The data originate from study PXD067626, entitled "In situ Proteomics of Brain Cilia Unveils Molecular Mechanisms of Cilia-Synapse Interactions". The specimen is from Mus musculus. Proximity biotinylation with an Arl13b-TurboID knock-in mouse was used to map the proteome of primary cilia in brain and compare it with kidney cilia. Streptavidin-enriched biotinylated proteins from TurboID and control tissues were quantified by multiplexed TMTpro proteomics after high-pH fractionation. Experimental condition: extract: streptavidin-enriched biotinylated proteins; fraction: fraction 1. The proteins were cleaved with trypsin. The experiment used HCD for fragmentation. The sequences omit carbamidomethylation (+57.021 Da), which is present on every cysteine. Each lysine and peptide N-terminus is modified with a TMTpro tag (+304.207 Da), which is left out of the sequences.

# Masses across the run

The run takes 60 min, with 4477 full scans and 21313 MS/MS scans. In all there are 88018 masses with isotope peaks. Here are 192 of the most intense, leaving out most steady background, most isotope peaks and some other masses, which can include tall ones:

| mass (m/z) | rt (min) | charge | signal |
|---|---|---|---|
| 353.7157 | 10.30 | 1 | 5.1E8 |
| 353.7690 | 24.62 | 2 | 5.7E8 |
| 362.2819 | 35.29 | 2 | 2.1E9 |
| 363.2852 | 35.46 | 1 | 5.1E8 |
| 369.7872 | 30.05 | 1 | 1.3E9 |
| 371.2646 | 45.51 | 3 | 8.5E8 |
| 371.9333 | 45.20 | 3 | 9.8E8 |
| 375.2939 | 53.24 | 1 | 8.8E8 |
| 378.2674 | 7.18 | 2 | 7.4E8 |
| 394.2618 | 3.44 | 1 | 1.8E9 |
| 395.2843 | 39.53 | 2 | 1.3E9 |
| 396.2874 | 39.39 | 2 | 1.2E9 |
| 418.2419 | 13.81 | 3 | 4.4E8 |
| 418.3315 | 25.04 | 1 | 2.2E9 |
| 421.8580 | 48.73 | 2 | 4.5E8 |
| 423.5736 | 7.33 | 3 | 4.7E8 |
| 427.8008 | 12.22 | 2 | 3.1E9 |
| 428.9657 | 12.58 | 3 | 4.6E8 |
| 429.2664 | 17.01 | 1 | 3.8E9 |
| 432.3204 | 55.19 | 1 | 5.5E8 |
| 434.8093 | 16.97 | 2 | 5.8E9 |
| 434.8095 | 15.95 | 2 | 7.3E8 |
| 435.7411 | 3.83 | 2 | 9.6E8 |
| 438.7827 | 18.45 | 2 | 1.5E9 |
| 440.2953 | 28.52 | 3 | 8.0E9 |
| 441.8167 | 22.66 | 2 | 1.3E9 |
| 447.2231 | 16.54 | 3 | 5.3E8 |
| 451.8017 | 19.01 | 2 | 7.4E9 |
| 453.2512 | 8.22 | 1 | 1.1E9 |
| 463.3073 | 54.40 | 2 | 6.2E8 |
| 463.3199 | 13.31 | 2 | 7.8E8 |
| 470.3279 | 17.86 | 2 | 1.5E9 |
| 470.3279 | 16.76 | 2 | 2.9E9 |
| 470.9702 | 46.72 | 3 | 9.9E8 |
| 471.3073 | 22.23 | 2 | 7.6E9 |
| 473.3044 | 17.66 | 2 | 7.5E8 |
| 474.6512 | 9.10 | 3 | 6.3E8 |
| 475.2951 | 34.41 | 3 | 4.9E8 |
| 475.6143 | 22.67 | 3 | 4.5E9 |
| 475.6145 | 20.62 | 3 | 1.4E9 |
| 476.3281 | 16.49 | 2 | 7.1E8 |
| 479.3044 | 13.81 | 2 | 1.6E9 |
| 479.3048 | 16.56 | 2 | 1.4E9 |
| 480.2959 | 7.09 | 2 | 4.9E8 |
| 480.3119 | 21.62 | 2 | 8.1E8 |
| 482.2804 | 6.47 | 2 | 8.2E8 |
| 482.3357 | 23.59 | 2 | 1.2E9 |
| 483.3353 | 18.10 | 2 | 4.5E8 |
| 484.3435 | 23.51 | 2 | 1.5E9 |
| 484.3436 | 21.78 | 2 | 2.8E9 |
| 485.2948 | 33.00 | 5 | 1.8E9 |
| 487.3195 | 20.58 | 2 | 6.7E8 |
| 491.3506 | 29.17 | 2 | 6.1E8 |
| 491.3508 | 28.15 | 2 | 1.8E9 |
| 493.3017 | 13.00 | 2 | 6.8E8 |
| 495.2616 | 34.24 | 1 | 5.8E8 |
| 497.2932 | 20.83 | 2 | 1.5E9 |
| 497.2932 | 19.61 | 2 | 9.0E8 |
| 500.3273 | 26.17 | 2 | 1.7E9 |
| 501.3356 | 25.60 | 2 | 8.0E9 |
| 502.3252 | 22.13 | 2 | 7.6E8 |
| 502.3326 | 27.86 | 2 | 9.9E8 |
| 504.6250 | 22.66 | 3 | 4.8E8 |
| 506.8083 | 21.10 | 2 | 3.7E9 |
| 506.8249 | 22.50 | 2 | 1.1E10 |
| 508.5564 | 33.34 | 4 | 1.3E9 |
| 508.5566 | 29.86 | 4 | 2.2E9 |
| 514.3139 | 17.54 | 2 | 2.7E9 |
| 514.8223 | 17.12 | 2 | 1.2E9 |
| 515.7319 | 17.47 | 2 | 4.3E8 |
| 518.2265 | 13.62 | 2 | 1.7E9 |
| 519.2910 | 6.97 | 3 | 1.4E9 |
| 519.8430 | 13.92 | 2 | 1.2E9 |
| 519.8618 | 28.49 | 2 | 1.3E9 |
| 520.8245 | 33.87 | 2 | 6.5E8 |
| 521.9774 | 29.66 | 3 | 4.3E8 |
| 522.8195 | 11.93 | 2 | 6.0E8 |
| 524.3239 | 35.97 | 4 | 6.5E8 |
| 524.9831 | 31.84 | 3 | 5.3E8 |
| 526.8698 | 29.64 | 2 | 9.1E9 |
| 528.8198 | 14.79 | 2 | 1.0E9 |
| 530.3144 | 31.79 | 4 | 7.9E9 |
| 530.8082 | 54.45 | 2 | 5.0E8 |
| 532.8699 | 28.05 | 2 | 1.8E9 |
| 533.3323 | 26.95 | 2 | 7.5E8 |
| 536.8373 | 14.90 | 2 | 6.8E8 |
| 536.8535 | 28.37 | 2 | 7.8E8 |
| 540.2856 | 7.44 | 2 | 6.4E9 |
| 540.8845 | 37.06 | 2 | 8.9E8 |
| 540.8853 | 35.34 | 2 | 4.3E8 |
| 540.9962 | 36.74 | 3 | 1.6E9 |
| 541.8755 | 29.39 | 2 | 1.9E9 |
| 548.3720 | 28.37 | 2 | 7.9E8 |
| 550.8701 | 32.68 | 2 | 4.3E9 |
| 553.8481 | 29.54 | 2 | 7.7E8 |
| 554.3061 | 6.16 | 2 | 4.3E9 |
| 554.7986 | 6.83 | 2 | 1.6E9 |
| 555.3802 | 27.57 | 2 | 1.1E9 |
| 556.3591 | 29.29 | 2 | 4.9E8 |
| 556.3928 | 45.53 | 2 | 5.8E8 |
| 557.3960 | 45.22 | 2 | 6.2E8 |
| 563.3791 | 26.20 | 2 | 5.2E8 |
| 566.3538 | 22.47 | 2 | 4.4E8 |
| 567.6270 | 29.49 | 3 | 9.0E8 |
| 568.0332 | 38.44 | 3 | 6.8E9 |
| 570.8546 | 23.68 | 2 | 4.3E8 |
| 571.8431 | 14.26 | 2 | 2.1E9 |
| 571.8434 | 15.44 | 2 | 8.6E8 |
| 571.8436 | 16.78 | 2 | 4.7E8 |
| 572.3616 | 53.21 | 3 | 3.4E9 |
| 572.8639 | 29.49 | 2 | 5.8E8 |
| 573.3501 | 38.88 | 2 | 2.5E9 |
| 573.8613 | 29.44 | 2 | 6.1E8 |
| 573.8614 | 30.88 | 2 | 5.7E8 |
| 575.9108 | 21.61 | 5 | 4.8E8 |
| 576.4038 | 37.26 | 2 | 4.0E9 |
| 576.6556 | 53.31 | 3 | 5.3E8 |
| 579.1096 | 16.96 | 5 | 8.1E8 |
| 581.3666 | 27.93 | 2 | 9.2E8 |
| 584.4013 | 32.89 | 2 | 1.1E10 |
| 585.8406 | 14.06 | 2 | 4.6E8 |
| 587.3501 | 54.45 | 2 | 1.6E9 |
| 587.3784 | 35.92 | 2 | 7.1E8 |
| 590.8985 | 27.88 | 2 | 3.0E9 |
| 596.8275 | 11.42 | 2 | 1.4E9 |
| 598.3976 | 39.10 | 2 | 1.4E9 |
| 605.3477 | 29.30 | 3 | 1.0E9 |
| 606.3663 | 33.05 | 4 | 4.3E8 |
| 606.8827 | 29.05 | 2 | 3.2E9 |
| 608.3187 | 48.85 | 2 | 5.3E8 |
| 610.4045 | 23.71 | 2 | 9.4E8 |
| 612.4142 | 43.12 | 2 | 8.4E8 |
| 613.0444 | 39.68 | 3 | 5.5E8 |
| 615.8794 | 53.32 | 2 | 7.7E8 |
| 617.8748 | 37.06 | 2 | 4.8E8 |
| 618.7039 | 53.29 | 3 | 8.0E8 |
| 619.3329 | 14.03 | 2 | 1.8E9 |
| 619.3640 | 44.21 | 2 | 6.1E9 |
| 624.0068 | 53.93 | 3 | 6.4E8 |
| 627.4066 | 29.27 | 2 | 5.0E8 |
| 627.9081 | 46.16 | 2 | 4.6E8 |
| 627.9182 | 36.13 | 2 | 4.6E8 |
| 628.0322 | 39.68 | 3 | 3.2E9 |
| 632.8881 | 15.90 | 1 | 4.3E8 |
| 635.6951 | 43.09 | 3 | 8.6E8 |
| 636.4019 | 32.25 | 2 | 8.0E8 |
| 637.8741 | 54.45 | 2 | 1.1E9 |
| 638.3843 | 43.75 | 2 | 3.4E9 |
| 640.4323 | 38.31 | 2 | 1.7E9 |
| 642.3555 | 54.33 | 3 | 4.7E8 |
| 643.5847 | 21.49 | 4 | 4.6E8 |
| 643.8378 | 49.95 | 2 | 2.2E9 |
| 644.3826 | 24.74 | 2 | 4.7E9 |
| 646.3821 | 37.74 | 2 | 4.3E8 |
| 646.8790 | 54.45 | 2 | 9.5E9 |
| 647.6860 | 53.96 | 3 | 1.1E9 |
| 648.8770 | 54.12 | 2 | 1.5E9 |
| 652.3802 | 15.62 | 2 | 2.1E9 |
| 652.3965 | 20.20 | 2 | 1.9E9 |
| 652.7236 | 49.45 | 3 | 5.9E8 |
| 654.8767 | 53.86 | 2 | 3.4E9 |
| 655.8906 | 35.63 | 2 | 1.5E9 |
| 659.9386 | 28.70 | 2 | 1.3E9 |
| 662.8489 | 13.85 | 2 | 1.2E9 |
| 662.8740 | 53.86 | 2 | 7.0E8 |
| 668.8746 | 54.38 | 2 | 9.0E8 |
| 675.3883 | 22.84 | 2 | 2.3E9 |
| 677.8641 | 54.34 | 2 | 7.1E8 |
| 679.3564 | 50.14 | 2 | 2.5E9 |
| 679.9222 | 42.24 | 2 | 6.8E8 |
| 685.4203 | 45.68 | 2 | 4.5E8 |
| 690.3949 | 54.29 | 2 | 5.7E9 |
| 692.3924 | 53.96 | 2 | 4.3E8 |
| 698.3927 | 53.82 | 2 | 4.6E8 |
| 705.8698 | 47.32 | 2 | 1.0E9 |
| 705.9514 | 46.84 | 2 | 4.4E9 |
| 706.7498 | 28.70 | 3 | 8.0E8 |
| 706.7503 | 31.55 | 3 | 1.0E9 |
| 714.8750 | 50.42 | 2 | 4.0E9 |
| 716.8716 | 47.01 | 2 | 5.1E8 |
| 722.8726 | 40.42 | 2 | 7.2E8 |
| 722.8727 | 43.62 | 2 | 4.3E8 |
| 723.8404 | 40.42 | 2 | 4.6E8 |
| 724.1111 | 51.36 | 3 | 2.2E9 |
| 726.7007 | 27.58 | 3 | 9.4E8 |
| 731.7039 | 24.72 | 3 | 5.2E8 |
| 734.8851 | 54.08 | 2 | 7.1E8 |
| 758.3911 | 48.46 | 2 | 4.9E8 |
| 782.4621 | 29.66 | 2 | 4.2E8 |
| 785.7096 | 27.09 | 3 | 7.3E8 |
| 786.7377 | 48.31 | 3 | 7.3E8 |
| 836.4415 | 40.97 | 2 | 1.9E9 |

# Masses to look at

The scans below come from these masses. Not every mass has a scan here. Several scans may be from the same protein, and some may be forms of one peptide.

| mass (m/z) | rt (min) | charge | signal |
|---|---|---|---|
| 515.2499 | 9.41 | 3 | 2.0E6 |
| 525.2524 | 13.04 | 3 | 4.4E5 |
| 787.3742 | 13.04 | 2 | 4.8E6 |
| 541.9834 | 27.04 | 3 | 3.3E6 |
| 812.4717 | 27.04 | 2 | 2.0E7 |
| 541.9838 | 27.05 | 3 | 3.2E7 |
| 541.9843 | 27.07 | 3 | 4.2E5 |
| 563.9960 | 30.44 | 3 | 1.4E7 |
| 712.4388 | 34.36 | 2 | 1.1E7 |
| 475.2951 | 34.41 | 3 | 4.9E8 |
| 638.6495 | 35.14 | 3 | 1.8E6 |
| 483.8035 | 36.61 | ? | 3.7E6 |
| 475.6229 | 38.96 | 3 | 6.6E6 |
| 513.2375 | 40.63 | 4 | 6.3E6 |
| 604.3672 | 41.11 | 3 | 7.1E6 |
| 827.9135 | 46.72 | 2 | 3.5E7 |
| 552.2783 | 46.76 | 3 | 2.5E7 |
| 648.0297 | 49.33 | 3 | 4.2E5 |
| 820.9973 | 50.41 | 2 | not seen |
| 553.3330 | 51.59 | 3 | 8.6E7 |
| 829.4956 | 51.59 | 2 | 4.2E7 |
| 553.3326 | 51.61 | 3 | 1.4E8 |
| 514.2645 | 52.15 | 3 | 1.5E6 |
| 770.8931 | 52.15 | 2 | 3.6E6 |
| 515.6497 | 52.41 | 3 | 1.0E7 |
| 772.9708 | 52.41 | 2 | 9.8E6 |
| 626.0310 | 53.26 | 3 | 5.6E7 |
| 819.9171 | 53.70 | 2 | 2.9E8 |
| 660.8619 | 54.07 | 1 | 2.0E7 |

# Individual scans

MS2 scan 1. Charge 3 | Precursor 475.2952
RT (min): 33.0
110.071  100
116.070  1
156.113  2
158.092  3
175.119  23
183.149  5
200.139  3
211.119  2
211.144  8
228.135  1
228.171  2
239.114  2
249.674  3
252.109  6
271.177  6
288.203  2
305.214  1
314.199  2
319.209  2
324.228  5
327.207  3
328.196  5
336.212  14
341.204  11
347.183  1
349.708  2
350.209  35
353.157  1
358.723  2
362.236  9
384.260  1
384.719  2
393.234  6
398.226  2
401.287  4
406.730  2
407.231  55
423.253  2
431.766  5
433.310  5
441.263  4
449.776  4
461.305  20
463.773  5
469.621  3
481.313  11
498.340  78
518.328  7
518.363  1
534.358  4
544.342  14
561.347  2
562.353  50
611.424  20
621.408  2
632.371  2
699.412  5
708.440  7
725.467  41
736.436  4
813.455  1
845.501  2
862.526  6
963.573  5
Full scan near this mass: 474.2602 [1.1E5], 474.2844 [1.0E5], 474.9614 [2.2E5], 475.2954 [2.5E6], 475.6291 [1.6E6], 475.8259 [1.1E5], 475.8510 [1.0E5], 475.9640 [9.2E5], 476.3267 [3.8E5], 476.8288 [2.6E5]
Explained peaks:
m/z 175.119: y1+
m/z 288.203: y2+
m/z 401.287: y3+
m/z 498.340: y4+
m/z 249.674: y4++
m/z 611.424: y5+
m/z 725.467: y6+
m/z 862.526: y7+
m/z 431.766: y7++
m/z 963.573: y8+
m/z 362.236: b1+
m/z 461.305: b2+
m/z 562.353: b3+
m/z 699.412: b4+
m/z 350.209: b4++
m/z 813.455: b5+
m/z 407.231: b5++
m/z 463.773: b6++
m/z 158.092: y1-NH3+
m/z 271.177: y2-NH3+
m/z 384.260: y3-NH3+
m/z 481.313: y4-NH3+
m/z 708.440: y6-NH3+
m/z 845.501: y7-NH3+
m/z 423.253: y7-NH3++
m/z 544.342: b3-H2O+
m/z 341.204: b4-H2O++
m/z 398.226: b5-H2O++
m/z 433.310: a2+
m/z 534.358: a3+
m/z 469.621: precursor-NH3+++
m/z 183.149: internal IP-CO
m/z 200.139: internal NI-CO
m/z 211.119: internal TH-CO
m/z 211.144: internal IP
m/z 228.135: internal NI
m/z 239.114: internal TH
m/z 252.109: internal HN
m/z 324.228: internal IPL
m/z 353.157: internal THN
m/z 110.071: Imm-H
m/z 305.214: whole tag
Plausible peptides:
  GVTHNIPLLR, 0.99
Source protein: Propionyl-CoA carboxylase alpha chain, mitochondrial (Pcca, Q91ZA3)

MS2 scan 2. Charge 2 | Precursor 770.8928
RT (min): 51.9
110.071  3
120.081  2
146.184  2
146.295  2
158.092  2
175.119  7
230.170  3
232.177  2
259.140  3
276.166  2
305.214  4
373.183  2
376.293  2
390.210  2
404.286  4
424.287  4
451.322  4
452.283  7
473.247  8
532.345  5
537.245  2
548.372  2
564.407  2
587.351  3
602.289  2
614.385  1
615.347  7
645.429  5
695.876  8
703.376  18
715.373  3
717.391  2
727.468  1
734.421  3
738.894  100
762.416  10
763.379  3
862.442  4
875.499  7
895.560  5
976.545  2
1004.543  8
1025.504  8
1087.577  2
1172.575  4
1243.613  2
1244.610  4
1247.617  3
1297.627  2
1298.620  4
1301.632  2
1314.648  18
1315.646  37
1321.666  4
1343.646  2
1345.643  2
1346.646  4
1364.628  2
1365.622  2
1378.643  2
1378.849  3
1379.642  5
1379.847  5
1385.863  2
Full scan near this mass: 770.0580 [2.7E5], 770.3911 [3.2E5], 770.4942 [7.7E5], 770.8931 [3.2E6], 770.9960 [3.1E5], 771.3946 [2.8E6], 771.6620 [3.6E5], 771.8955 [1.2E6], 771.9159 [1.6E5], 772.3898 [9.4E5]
Explained peaks:
m/z 175.119: y1+
m/z 276.166: y2+
m/z 390.210: y3+
m/z 537.245: y4+
m/z 452.283: b1+
m/z 615.347: b2+
m/z 762.416: b3+
m/z 875.499: b4+
m/z 1004.543: b5+
m/z 158.092: y1-NH3+
m/z 259.140: y2-NH3+
m/z 373.183: y3-NH3+
m/z 473.247: y4-CH4SO+
m/z 602.289: y5-CH4SO+
m/z 715.373: y6-CH4SO+
m/z 862.442: y7-CH4SO+
m/z 1025.504: y8-CH4SO+
m/z 1087.577: b6-CH4SO+
m/z 1247.617: b7-H2O+
m/z 424.287: a1+
m/z 587.351: a2+
m/z 734.421: a3+
m/z 976.545: a5+
m/z 738.894: precursor-CH4SO++
m/z 120.081: Imm-F
m/z 305.214: whole tag
Plausible peptides:
  FYFLEM[Oxidation]NTR, 0.99
Source protein: Propionyl-CoA carboxylase alpha chain, mitochondrial (Pcca, Q91ZA3)

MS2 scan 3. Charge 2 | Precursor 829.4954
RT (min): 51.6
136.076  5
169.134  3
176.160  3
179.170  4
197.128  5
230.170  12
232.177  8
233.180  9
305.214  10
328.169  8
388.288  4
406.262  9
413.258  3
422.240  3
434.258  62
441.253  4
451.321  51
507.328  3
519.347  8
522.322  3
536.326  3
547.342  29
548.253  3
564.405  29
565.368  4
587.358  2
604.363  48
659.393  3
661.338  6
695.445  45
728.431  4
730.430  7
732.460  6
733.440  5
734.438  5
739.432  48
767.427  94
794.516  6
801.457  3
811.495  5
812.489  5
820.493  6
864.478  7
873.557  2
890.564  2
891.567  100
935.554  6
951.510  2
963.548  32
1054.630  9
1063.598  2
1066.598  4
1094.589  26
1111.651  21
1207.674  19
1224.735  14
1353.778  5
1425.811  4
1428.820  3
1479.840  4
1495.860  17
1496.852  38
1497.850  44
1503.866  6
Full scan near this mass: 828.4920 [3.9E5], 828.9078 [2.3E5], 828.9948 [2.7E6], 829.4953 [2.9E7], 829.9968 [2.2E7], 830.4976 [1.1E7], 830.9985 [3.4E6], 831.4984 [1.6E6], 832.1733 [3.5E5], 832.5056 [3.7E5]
Explained peaks:
m/z 451.321: y1+
m/z 564.405: y2+
m/z 695.445: y3+
m/z 794.516: y4+
m/z 891.567: y5+
m/z 1054.630: y6+
m/z 1111.651: y7+
m/z 1224.735: y8+
m/z 434.258: b1+
m/z 547.342: b2+
m/z 604.363: b3+
m/z 767.427: b4+
m/z 864.478: b5+
m/z 963.548: b6+
m/z 1094.589: b7+
m/z 1207.674: b8+
m/z 406.262: a1+
m/z 519.347: a2+
m/z 739.432: a4+
m/z 935.554: a6+
m/z 1066.598: a7+
m/z 820.493: precursor-H2O++
m/z 169.134: internal PV-CO
m/z 197.128: internal PV
m/z 328.169: internal PVM
m/z 441.253: internal PVMI
m/z 136.076: Imm-Y
m/z 305.214: whole tag
Plausible peptides:
  EIGYPVMIK, 0.99
Source protein: Propionyl-CoA carboxylase alpha chain, mitochondrial (Pcca, Q91ZA3)

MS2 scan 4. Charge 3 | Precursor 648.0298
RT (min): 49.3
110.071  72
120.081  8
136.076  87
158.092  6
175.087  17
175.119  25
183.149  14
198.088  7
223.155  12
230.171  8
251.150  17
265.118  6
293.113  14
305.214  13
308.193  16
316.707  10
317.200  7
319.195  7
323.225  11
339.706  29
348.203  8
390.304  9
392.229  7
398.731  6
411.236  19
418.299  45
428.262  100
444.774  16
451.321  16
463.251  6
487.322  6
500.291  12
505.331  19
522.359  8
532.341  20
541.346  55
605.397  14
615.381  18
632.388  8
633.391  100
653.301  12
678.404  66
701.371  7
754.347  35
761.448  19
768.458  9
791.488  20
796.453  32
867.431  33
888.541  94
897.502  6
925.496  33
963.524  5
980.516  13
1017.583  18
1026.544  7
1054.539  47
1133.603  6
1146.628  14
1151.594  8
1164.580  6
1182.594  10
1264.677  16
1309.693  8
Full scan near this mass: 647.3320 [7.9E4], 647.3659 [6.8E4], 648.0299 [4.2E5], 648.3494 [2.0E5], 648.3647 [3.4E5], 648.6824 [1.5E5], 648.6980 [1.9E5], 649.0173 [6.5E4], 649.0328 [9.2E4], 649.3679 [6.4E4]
Explained peaks:
m/z 175.119: y1+
m/z 428.262: y4+
m/z 541.346: y5+
m/z 678.404: y6+
m/z 339.706: y6++
m/z 791.488: y7+
m/z 888.541: y8+
m/z 444.774: y8++
m/z 1017.583: y9+
m/z 1146.628: y10+
m/z 1309.693: y11+
m/z 418.299: b1+
m/z 505.331: b2+
m/z 633.391: b3+
m/z 796.453: b4+
m/z 925.496: b5+
m/z 1054.539: b6+
m/z 1151.594: b7+
m/z 1264.677: b8+
m/z 701.371: b9++
m/z 158.092: y1-NH3+
m/z 411.236: y4-NH3+
m/z 500.291: y9-H2O++
m/z 487.322: b2-H2O+
m/z 615.381: b3-H2O+
m/z 390.304: a1+
m/z 605.397: a3+
m/z 768.458: a4+
m/z 897.502: a5+
m/z 1026.544: a6+
m/z 223.155: internal IH-CO
m/z 251.150: internal IH
m/z 265.118: internal YQ[Deamidated]-CO
m/z 293.113: internal YQ[Deamidated]
m/z 348.203: internal PIH
m/z 110.071: Imm-H
m/z 136.076: Imm-Y
m/z 305.214: whole tag
Plausible peptides:
  LSQYQ[Deamidated]EPIHLPGVR, 0.99
Source protein: Propionyl-CoA carboxylase alpha chain, mitochondrial (Pcca, Q91ZA3)

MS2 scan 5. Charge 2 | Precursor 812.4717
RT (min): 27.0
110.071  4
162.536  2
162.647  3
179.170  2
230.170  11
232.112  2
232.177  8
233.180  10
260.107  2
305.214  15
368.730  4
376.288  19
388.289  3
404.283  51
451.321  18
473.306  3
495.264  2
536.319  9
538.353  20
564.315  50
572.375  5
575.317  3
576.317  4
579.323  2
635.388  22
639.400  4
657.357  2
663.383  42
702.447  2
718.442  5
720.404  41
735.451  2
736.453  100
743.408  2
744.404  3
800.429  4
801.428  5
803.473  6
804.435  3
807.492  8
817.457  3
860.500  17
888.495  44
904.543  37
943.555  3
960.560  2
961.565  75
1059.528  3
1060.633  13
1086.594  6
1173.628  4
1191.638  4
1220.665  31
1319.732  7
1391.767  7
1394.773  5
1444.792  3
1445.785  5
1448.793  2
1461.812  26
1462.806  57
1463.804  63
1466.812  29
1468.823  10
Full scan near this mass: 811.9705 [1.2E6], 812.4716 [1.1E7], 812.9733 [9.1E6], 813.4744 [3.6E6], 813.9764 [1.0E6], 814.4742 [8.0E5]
Explained peaks:
m/z 451.321: y1+
m/z 538.353: y2+
m/z 639.400: y3+
m/z 736.453: y4+
m/z 807.492: y5+
m/z 904.543: y6+
m/z 961.565: y7+
m/z 1060.633: y8+
m/z 1220.665: y9+
m/z 404.283: b1+
m/z 564.315: b2+
m/z 663.383: b3+
m/z 720.404: b4+
m/z 817.457: b5+
m/z 888.495: b6+
m/z 1086.594: b8+
m/z 1173.628: b9+
m/z 718.442: y4-H2O+
m/z 943.555: y7-H2O+
m/z 376.288: a1+
m/z 536.319: a2+
m/z 635.388: a3+
m/z 860.500: a6+
m/z 803.473: precursor-H2O++
m/z 232.112: internal CV-CO
m/z 260.107: internal CV
m/z 305.214: whole tag
Plausible peptides:
  VCVGPAPTSK, 0.99
Source protein: Propionyl-CoA carboxylase alpha chain, mitochondrial (Pcca, Q91ZA3)

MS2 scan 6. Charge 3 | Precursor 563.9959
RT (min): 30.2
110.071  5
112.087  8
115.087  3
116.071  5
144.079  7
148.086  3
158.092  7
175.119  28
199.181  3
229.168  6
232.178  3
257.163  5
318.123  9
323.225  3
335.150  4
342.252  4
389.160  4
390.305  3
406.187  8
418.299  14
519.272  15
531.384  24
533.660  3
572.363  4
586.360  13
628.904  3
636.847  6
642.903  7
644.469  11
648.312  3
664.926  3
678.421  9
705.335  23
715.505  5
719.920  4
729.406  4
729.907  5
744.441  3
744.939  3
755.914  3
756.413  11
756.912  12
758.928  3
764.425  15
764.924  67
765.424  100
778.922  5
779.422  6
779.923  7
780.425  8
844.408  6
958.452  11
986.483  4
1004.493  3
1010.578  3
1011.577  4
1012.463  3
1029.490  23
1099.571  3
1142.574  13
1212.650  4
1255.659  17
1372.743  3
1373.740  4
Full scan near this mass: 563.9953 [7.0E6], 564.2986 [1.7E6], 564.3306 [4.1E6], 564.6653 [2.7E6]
Explained peaks:
m/z 175.119: y1+
m/z 335.150: y2+
m/z 406.187: y3+
m/z 519.272: y4+
m/z 648.312: y5+
m/z 705.335: y6+
m/z 636.847: y11++
m/z 418.299: b1+
m/z 531.384: b2+
m/z 644.469: b3+
m/z 715.505: b4+
m/z 586.360: b8++
m/z 642.903: b9++
m/z 678.421: b10++
m/z 158.092: y1-NH3+
m/z 318.123: y2-NH3+
m/z 389.160: y3-NH3+
m/z 844.408: y7-NH3+
m/z 958.452: y8-NH3+
m/z 1029.490: y9-NH3+
m/z 1142.574: y10-NH3+
m/z 1255.659: y11-NH3+
m/z 390.305: a1+
m/z 112.087: Imm-R-NH3
Plausible peptides:
  ILIANRGEIACR, 0.99
Source protein: Propionyl-CoA carboxylase alpha chain, mitochondrial (Pcca, Q91ZA3)

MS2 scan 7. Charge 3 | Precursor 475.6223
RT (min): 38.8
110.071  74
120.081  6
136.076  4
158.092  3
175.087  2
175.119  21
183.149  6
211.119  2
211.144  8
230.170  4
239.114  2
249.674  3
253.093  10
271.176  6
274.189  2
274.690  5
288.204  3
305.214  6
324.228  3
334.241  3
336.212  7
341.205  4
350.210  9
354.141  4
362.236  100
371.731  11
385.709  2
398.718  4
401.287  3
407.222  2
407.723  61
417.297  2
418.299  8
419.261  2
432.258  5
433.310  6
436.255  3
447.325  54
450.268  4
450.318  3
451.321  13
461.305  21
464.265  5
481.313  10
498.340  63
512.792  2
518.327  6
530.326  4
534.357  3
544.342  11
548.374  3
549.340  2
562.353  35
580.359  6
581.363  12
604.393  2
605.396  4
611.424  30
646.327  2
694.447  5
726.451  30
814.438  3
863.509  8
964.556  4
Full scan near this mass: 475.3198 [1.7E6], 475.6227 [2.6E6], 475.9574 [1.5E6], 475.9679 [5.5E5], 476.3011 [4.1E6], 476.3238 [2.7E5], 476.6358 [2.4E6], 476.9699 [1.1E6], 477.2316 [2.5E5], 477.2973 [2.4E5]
Compared with scan 1, the neutral mass is about 0.98 Da heavier. Recurring here: scan 1's b3+, b4++, y1+, y2+, y3+, y4+, y4++ and y5+. Moved by the same mass, divided by the ion's charge: scan 1's b5+ to 814.438, b5++ to 407.723, b6++ to 464.265, y6+ to 726.451, y7+ to 863.509.
Explained peaks:
m/z 175.119: y1+
m/z 288.204: y2+
m/z 401.287: y3+
m/z 498.340: y4+
m/z 249.674: y4++
m/z 611.424: y5+
m/z 726.451: y6+
m/z 863.509: y7+
m/z 432.258: y7++
m/z 964.556: y8+
m/z 362.236: b1+
m/z 461.305: b2+
m/z 562.353: b3+
m/z 350.210: b4++
m/z 814.438: b5+
m/z 407.723: b5++
m/z 464.265: b6++
m/z 512.792: b7++
m/z 158.092: y1-NH3+
m/z 271.176: y2-NH3+
m/z 481.313: y4-NH3+
m/z 544.342: b3-H2O+
m/z 341.205: b4-H2O++
m/z 398.718: b5-H2O++
m/z 334.241: a1+
m/z 433.310: a2+
m/z 534.357: a3+
m/z 183.149: internal IP-CO
m/z 211.119: internal TH-CO
m/z 211.144: internal IP
m/z 239.114: internal TH
m/z 253.093: internal HN[Deamidated]
m/z 324.228: internal IPL
m/z 354.141: internal THN[Deamidated]
m/z 110.071: Imm-H
m/z 305.214: whole tag
Plausible peptides:
  GVTHN[Deamidated]IPLLR, 0.99
Source protein: Propionyl-CoA carboxylase alpha chain, mitochondrial (Pcca, Q91ZA3)

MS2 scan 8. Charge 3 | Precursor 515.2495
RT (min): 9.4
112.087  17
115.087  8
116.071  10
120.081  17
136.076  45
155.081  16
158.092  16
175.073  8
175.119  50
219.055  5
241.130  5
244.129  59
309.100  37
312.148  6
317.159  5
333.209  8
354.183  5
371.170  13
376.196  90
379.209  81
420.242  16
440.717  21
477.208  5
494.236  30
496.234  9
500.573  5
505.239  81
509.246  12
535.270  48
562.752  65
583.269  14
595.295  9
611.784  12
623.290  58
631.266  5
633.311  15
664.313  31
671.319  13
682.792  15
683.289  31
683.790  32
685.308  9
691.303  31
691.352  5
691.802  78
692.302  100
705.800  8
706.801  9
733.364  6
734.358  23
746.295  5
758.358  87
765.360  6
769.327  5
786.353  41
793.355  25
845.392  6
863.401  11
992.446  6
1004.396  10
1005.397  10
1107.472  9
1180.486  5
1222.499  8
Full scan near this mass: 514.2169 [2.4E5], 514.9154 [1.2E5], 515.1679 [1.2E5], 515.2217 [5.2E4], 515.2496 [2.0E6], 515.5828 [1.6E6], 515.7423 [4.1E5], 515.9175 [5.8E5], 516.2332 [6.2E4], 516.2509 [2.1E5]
Explained peaks:
m/z 175.119: y1+
m/z 379.209: y3+
m/z 494.236: y4+
m/z 376.196: y6++
m/z 440.717: y7++
m/z 505.239: y8++
m/z 562.752: y9++
m/z 420.242: b1+
m/z 535.270: b2+
m/z 664.313: b3+
m/z 793.355: b4+
m/z 583.269: b7++
m/z 611.784: b8++
m/z 685.308: b9++
m/z 158.092: y1-NH3+
m/z 477.208: y4-NH3+
m/z 633.311: y5-NH3+
m/z 317.159: y5-NH3++
m/z 734.358: y6-NH3+
m/z 863.401: y7-NH3+
m/z 992.446: y8-NH3+
m/z 496.234: y8-H2O++
m/z 1107.472: y9-NH3+
m/z 765.360: a4+
m/z 509.246: precursor-H2O+++
m/z 112.087: Imm-R-NH3
m/z 120.081: Imm-F
Plausible peptides:
  DDEETRDGFR, 0.99
Source protein: Propionyl-CoA carboxylase alpha chain, mitochondrial (Pcca, Q91ZA3)

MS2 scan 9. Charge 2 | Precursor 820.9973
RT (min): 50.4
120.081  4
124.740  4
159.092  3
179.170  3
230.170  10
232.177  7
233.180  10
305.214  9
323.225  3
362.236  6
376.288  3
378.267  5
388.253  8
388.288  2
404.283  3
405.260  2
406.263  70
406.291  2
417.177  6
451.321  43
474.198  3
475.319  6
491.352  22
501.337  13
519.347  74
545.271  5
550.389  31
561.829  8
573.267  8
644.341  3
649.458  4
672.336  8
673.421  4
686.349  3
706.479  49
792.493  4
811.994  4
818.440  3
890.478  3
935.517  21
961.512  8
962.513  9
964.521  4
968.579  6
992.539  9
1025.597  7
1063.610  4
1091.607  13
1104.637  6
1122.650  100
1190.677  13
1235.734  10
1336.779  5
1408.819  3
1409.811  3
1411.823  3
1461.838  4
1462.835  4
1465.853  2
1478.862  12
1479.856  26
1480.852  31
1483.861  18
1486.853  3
Explained peaks:
m/z 451.321: y1+
m/z 550.389: y2+
m/z 649.458: y3+
m/z 706.479: y4+
m/z 968.579: y6+
m/z 1025.597: y7+
m/z 1122.650: y8+
m/z 561.829: y8++
m/z 1235.734: y9+
m/z 406.263: b1+
m/z 519.347: b2+
m/z 673.421: b4+
m/z 935.517: b6+
m/z 992.539: b7+
m/z 1091.607: b8+
m/z 1190.677: b9+
m/z 1104.637: y8-H2O+
m/z 501.337: b2-H2O+
m/z 378.267: a1+
m/z 491.352: a2+
m/z 1063.610: a8+
m/z 811.994: precursor-H2O++
m/z 417.177: internal PGFD
m/z 474.198: internal PGFDG
m/z 573.267: internal PGFDGV
m/z 120.081: Imm-F
m/z 305.214: whole tag
Plausible peptides:
  TIPGFDGVVK, 0.99
Source protein: Propionyl-CoA carboxylase alpha chain, mitochondrial (Pcca, Q91ZA3)

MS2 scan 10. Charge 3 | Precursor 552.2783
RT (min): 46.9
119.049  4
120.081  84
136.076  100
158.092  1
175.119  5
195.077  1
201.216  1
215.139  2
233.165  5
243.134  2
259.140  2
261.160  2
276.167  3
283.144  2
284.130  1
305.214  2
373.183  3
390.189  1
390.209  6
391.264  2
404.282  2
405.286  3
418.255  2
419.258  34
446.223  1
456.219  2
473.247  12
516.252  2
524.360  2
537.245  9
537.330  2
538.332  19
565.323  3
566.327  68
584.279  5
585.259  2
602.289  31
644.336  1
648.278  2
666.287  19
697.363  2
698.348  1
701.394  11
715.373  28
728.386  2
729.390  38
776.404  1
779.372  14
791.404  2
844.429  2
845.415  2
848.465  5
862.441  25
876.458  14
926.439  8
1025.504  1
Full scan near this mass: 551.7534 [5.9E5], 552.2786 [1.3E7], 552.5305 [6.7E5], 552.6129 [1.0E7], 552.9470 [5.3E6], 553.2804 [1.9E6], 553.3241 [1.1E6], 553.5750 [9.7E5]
Compared with scan 2, this peptide measures about 114.04 Da heavier. Recurring here: that scan's y1+, y2+, y3+ and y4+. Shifted by that mass: scan 2's b1+ to 566.327 (b2+ here), b2+ to 729.390 (b3+ here), b3+ to 876.458 (b4+ here).
Explained peaks:
m/z 175.119: y1+
m/z 276.167: y2+
m/z 390.209: y3+
m/z 537.245: y4+
m/z 666.287: y5+
m/z 779.372: y6+
m/z 390.189: y6++
m/z 926.439: y7+
m/z 419.258: b1+
m/z 566.327: b2+
m/z 729.390: b3+
m/z 876.458: b4+
m/z 158.092: y1-NH3+
m/z 259.140: y2-NH3+
m/z 373.183: y3-NH3+
m/z 473.247: y4-CH4SO+
m/z 602.289: y5-CH4SO+
m/z 648.278: y5-H2O+
m/z 715.373: y6-CH4SO+
m/z 862.441: y7-CH4SO+
m/z 1025.504: y8-CH4SO+
m/z 391.264: a1+
m/z 538.332: a2+
m/z 701.394: a3+
m/z 848.465: a4+
m/z 215.139: internal LE-CO
m/z 233.165: internal FL-CO
m/z 243.134: internal LE
m/z 261.160: internal FL
m/z 120.081: Imm-F
m/z 136.076: Imm-Y
m/z 305.214: whole tag
Plausible peptides:
  NFYFLEM[Oxidation]NTR, 0.99
Source protein: Propionyl-CoA carboxylase alpha chain, mitochondrial (Pcca, Q91ZA3)

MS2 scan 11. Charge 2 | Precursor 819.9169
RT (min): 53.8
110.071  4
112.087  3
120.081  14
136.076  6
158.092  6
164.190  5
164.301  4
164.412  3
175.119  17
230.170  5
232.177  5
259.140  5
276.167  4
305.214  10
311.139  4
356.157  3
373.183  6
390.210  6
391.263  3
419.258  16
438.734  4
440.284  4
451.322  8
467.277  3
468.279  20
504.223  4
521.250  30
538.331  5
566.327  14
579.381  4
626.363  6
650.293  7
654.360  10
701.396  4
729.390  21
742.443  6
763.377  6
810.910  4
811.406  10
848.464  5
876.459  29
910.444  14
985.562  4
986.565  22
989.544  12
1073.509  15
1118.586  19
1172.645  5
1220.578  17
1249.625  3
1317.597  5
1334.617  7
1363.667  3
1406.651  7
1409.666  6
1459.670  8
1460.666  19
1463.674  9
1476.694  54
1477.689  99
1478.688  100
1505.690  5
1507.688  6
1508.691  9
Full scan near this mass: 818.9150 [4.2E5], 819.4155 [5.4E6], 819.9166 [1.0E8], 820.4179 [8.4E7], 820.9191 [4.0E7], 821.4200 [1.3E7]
Compared with scan 10, this peptide measures about 15.99 Da lighter. The peaks in common include scan 10's b1+, b2+, b3+, b4+, y1+, y2+ and y3+. Shifted by that mass: scan 10's y4+ to 521.250, y5+ to 650.293, y6+ to 763.377, y7+ to 910.444.
Explained peaks:
m/z 175.119: y1+
m/z 276.167: y2+
m/z 390.210: y3+
m/z 521.250: y4+
m/z 650.293: y5+
m/z 763.377: y6+
m/z 910.444: y7+
m/z 1073.509: y8+
m/z 1220.578: y9+
m/z 419.258: b1+
m/z 566.327: b2+
m/z 729.390: b3+
m/z 876.459: b4+
m/z 989.544: b5+
m/z 1118.586: b6+
m/z 1249.625: b7+
m/z 1363.667: b8+
m/z 158.092: y1-NH3+
m/z 259.140: y2-NH3+
m/z 373.183: y3-NH3+
m/z 504.223: y4-NH3+
m/z 391.263: a1+
m/z 538.331: a2+
m/z 701.396: a3+
m/z 848.464: a4+
m/z 810.910: precursor-H2O++
m/z 811.406: precursor-NH3++
m/z 112.087: Imm-R-NH3
m/z 120.081: Imm-F
m/z 136.076: Imm-Y
m/z 305.214: whole tag
Plausible peptides:
  NFYFLEMNTR, 0.99
Source protein: Propionyl-CoA carboxylase alpha chain, mitochondrial (Pcca, Q91ZA3)

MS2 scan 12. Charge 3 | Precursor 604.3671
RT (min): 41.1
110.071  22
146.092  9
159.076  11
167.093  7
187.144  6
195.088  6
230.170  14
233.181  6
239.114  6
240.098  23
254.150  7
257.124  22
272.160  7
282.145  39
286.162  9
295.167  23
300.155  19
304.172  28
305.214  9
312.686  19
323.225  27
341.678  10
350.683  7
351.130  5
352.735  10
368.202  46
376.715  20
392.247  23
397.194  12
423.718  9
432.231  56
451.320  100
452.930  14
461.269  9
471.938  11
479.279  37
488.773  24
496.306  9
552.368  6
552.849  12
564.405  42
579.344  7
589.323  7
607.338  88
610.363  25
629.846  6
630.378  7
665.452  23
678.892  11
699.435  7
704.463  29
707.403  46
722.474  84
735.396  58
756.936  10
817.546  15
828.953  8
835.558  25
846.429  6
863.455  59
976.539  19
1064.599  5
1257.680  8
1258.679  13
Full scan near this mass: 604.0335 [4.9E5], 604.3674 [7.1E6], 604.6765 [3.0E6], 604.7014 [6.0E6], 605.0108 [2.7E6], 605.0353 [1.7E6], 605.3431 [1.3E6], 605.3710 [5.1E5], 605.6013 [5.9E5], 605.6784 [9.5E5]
Explained peaks:
m/z 451.320: y1+
m/z 564.405: y2+
m/z 665.452: y3+
m/z 722.474: y4+
m/z 835.558: y5+
m/z 392.247: b1+
m/z 479.279: b2+
m/z 607.338: b3+
m/z 735.396: b4+
m/z 863.455: b5+
m/z 976.539: b6+
m/z 704.463: y4-H2O+
m/z 352.735: y4-H2O++
m/z 817.546: y5-H2O+
m/z 461.269: b2-H2O+
m/z 589.323: b3-H2O+
m/z 846.429: b5-NH3+
m/z 579.344: a3+
m/z 707.403: a4+
m/z 159.076: internal GT
m/z 254.150: internal LGT-H2O
m/z 257.124: internal QQ
m/z 272.160: internal LGT
m/z 305.214: whole tag
Plausible peptides:
  SSQQQLLGTLK, 0.99
Source protein: Propionyl-CoA carboxylase alpha chain, mitochondrial (Pcca, Q91ZA3)

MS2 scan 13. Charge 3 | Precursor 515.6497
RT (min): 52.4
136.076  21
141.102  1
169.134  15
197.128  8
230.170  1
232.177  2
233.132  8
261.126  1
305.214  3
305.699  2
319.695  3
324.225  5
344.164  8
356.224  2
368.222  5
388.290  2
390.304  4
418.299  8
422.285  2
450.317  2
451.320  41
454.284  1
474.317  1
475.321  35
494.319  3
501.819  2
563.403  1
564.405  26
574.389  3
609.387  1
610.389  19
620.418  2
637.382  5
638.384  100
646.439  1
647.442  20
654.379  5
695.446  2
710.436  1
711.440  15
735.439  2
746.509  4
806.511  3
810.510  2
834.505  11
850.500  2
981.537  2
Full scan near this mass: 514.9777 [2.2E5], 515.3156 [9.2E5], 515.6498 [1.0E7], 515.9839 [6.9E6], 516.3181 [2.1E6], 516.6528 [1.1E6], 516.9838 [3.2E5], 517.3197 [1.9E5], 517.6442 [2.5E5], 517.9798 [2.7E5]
Relative to scan 3, this peptide measures about 113.05 Da lighter. The peaks in common include that scan's y1+ and y2+. Moved by the same mass: scan 3's b7+ to 981.537 (b6+ here).
Explained peaks:
m/z 451.320: y1+
m/z 564.405: y2+
m/z 711.440: y3+
m/z 356.224: y3++
m/z 810.510: y4+
m/z 454.284: y5++
m/z 418.299: b1+
m/z 475.321: b2+
m/z 638.384: b3+
m/z 735.439: b4+
m/z 834.505: b5+
m/z 981.537: b6+
m/z 647.442: y3-CH4SO+
m/z 324.225: y3-CH4SO++
m/z 746.509: y4-CH4SO+
m/z 422.285: y5-CH4SO++
m/z 390.304: a1+
m/z 610.389: a3+
m/z 806.511: a5+
m/z 494.319: precursor-CH4SO+++
m/z 169.134: internal PV-CO
m/z 197.128: internal PV
m/z 233.132: internal M[Oxidation]I-CO
m/z 261.126: internal M[Oxidation]I
m/z 344.164: internal PVM[Oxidation]
m/z 136.076: Imm-Y
m/z 305.214: whole tag
Plausible peptides:
  IGYPVM[Oxidation]IK, 0.99
Source protein: Propionyl-CoA carboxylase alpha chain, mitochondrial (Pcca, Q91ZA3) (or a close relative)

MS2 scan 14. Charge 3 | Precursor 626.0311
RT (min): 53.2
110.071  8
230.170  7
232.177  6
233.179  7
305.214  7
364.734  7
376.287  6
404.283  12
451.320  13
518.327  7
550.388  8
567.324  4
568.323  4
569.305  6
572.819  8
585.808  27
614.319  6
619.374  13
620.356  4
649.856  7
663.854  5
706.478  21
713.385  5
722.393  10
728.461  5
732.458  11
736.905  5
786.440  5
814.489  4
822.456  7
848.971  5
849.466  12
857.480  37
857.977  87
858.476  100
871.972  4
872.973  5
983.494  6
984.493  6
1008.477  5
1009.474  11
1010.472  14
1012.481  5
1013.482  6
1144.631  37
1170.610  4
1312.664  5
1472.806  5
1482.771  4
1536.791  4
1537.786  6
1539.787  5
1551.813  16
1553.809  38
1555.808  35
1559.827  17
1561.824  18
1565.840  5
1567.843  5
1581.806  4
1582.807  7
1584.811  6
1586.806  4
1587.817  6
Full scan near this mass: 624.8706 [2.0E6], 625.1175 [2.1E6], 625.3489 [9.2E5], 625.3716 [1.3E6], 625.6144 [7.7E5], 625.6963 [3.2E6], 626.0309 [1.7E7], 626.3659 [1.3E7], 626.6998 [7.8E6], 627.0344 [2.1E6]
Relative to scan 9, this peptide measures about 235.09 Da heavier. Recurring here: scan 9's y1+, y2+ and y4+. Moved by the same mass: that scan's b6+ to 1170.610 (b8+ here).
Explained peaks:
m/z 451.320: y1+
m/z 550.388: y2+
m/z 706.478: y4+
m/z 1144.631: y8+
m/z 572.819: y8++
m/z 1472.806: y11+
m/z 736.905: y11++
m/z 404.283: b1+
m/z 518.327: b2+
m/z 619.374: b3+
m/z 732.458: b4+
m/z 1170.610: b8+
m/z 376.287: a1+
m/z 620.356: precursor-NH3+++
m/z 305.214: whole tag
Plausible peptides:
  VNTIPGFDGVVK + a sodium ion in place of a proton (+21.982 Da) (site open), 0.90
Source protein: Propionyl-CoA carboxylase alpha chain, mitochondrial (Pcca, Q91ZA3)

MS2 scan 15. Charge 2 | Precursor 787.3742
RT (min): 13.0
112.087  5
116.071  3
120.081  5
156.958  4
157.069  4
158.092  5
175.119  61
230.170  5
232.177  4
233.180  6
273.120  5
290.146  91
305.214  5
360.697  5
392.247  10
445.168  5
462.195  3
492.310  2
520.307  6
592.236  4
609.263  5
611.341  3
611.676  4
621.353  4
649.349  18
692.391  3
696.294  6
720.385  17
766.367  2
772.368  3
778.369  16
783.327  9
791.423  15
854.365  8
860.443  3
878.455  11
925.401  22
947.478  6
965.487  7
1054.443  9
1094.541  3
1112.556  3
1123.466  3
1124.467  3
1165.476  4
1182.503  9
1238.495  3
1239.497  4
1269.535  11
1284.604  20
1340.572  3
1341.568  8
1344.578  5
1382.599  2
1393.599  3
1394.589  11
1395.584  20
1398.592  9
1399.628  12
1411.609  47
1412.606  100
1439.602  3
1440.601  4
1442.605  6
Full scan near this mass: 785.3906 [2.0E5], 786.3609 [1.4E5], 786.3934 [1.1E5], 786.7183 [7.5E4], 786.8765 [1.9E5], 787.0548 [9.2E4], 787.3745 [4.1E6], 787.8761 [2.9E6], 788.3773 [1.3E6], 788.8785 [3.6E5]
Explained peaks:
m/z 175.119: y1+
m/z 290.146: y2+
m/z 462.195: y4+
m/z 609.263: y5+
m/z 696.294: y6+
m/z 783.327: y7+
m/z 854.365: y8+
m/z 925.401: y9+
m/z 1054.443: y10+
m/z 1182.503: y11+
m/z 392.247: b1+
m/z 520.307: b2+
m/z 649.349: b3+
m/z 720.385: b4+
m/z 791.423: b5+
m/z 878.455: b6+
m/z 965.487: b7+
m/z 1112.556: b8+
m/z 1284.604: b10+
m/z 1399.628: b11+
m/z 158.092: y1-NH3+
m/z 273.120: y2-NH3+
m/z 445.168: y4-NH3+
m/z 592.236: y5-NH3+
m/z 1165.476: y11-NH3+
m/z 860.443: b6-H2O+
m/z 947.478: b7-H2O+
m/z 1094.541: b8-H2O+
m/z 1382.599: b11-NH3+
m/z 492.310: a2+
m/z 621.353: a3+
m/z 692.391: a4+
m/z 778.369: precursor-H2O++
m/z 112.087: Imm-R-NH3
m/z 120.081: Imm-F
m/z 305.214: whole tag
Plausible peptides:
  SQEAASSFGDDR, 0.99
Source protein: Propionyl-CoA carboxylase alpha chain, mitochondrial (Pcca, Q91ZA3)

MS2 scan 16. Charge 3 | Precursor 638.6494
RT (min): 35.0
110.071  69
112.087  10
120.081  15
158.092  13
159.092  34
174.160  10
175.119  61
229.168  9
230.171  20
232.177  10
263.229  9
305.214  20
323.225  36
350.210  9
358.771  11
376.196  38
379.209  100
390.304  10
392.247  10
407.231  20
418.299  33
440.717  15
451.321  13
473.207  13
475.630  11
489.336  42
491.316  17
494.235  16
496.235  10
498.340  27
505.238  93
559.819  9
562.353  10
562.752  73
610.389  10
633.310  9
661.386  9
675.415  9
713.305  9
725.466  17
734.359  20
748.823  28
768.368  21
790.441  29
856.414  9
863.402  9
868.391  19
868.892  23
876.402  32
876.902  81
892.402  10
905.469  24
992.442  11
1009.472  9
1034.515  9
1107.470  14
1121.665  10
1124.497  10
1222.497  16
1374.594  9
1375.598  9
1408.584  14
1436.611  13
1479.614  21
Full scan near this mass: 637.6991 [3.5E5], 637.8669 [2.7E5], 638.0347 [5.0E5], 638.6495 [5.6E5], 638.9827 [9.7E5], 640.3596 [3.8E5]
Relative to scan 8, this peptide measures about 370.20 Da heavier. Recurring here: that scan's y1+, y3+, y4+, y6++, y7++, y8++ and y9++. Shifted by that mass, divided by the ion's charge: scan 8's b1+ to 790.441 (b4+ here), b2+ to 905.469 (b5+ here), b3+ to 1034.515 (b6+ here), b7++ to 768.368 (b10++ here).
Explained peaks:
m/z 175.119: y1+
m/z 379.209: y3+
m/z 494.235: y4+
m/z 376.196: y6++
m/z 440.717: y7++
m/z 1009.472: y8+
m/z 505.238: y8++
m/z 1124.497: y9+
m/z 562.752: y9++
m/z 713.305: y11++
m/z 748.823: y12++
m/z 418.299: b1+
m/z 489.336: b2+
m/z 675.415: b3+
m/z 790.441: b4+
m/z 905.469: b5+
m/z 1034.515: b6+
m/z 768.368: b10++
m/z 158.092: y1-NH3+
m/z 633.310: y5-NH3+
m/z 734.359: y6-NH3+
m/z 863.402: y7-NH3+
m/z 992.442: y8-NH3+
m/z 496.235: y8-H2O++
m/z 1107.470: y9-NH3+
m/z 1222.497: y10-NH3+
m/z 1408.584: y11-NH3+
m/z 1479.614: y12-NH3+
m/z 390.304: a1+
m/z 112.087: Imm-R-NH3
m/z 120.081: Imm-F
m/z 159.092: Imm-W
m/z 305.214: whole tag
Plausible peptides:
  IAWDDEETRDGFR, 0.99
Source protein: Propionyl-CoA carboxylase alpha chain, mitochondrial (Pcca, Q91ZA3)

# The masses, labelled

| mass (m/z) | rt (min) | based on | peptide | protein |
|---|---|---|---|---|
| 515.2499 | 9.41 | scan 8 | DDEETRDGFR | Pcca |
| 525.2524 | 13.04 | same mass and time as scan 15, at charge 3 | SQEAASSFGDDR | Pcca |
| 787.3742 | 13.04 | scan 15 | SQEAASSFGDDR | Pcca |
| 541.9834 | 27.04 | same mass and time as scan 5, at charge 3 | VCVGPAPTSK | Pcca |
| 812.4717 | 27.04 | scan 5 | VCVGPAPTSK | Pcca |
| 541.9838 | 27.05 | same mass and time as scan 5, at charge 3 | VCVGPAPTSK | Pcca |
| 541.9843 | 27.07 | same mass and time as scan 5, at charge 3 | VCVGPAPTSK | Pcca |
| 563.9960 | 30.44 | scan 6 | ILIANRGEIACR | Pcca |
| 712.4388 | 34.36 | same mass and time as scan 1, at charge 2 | GVTHNIPLLR | Pcca |
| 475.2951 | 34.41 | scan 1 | GVTHNIPLLR | Pcca |
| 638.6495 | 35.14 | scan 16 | IAWDDEETRDGFR | Pcca |
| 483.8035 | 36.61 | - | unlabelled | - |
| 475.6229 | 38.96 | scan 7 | GVTHN[Deamidated]IPLLR | Pcca |
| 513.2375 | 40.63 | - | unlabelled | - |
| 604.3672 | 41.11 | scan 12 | SSQQQLLGTLK | Pcca |
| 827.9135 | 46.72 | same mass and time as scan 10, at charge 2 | NFYFLEM[Oxidation]NTR | Pcca |
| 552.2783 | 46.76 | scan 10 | NFYFLEM[Oxidation]NTR | Pcca |
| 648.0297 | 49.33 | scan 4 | LSQYQ[Deamidated]EPIHLPGVR | Pcca |
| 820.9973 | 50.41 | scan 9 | TIPGFDGVVK | Pcca |
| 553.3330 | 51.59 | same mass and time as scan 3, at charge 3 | EIGYPVMIK | Pcca |
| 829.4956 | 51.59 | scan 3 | EIGYPVMIK | Pcca |
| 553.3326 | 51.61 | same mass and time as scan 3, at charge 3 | EIGYPVMIK | Pcca |
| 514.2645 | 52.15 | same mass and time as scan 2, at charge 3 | FYFLEM[Oxidation]NTR | Pcca |
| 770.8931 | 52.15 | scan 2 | FYFLEM[Oxidation]NTR | Pcca |
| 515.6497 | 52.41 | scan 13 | IGYPVM[Oxidation]IK | Pcca (or a close relative) |
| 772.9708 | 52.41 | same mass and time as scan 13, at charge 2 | IGYPVM[Oxidation]IK | Pcca (or a close relative) |
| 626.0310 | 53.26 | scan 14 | VNTIPGFDGVVK with a sodium ion in place of a proton (+21.982 Da); the site is not settled | Pcca |
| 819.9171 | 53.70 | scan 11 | NFYFLEMNTR | Pcca |
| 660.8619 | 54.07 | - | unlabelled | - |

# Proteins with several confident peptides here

- Scans 1, 2, 3, 4, 5, 6, 7, 8, 9, 10, 11, 12, 13, 14, 15 and 16: 14 peptides of Propionyl-CoA carboxylase alpha chain, mitochondrial (Pcca, Q91ZA3). These scans cover residues 21-31, 62-73, 106-115, 185-196, 207-215, 227-239, 242-253, 340-349, 413-426 and 473-482 of its 724 residues. 1 of the peptides could also come from a close relative.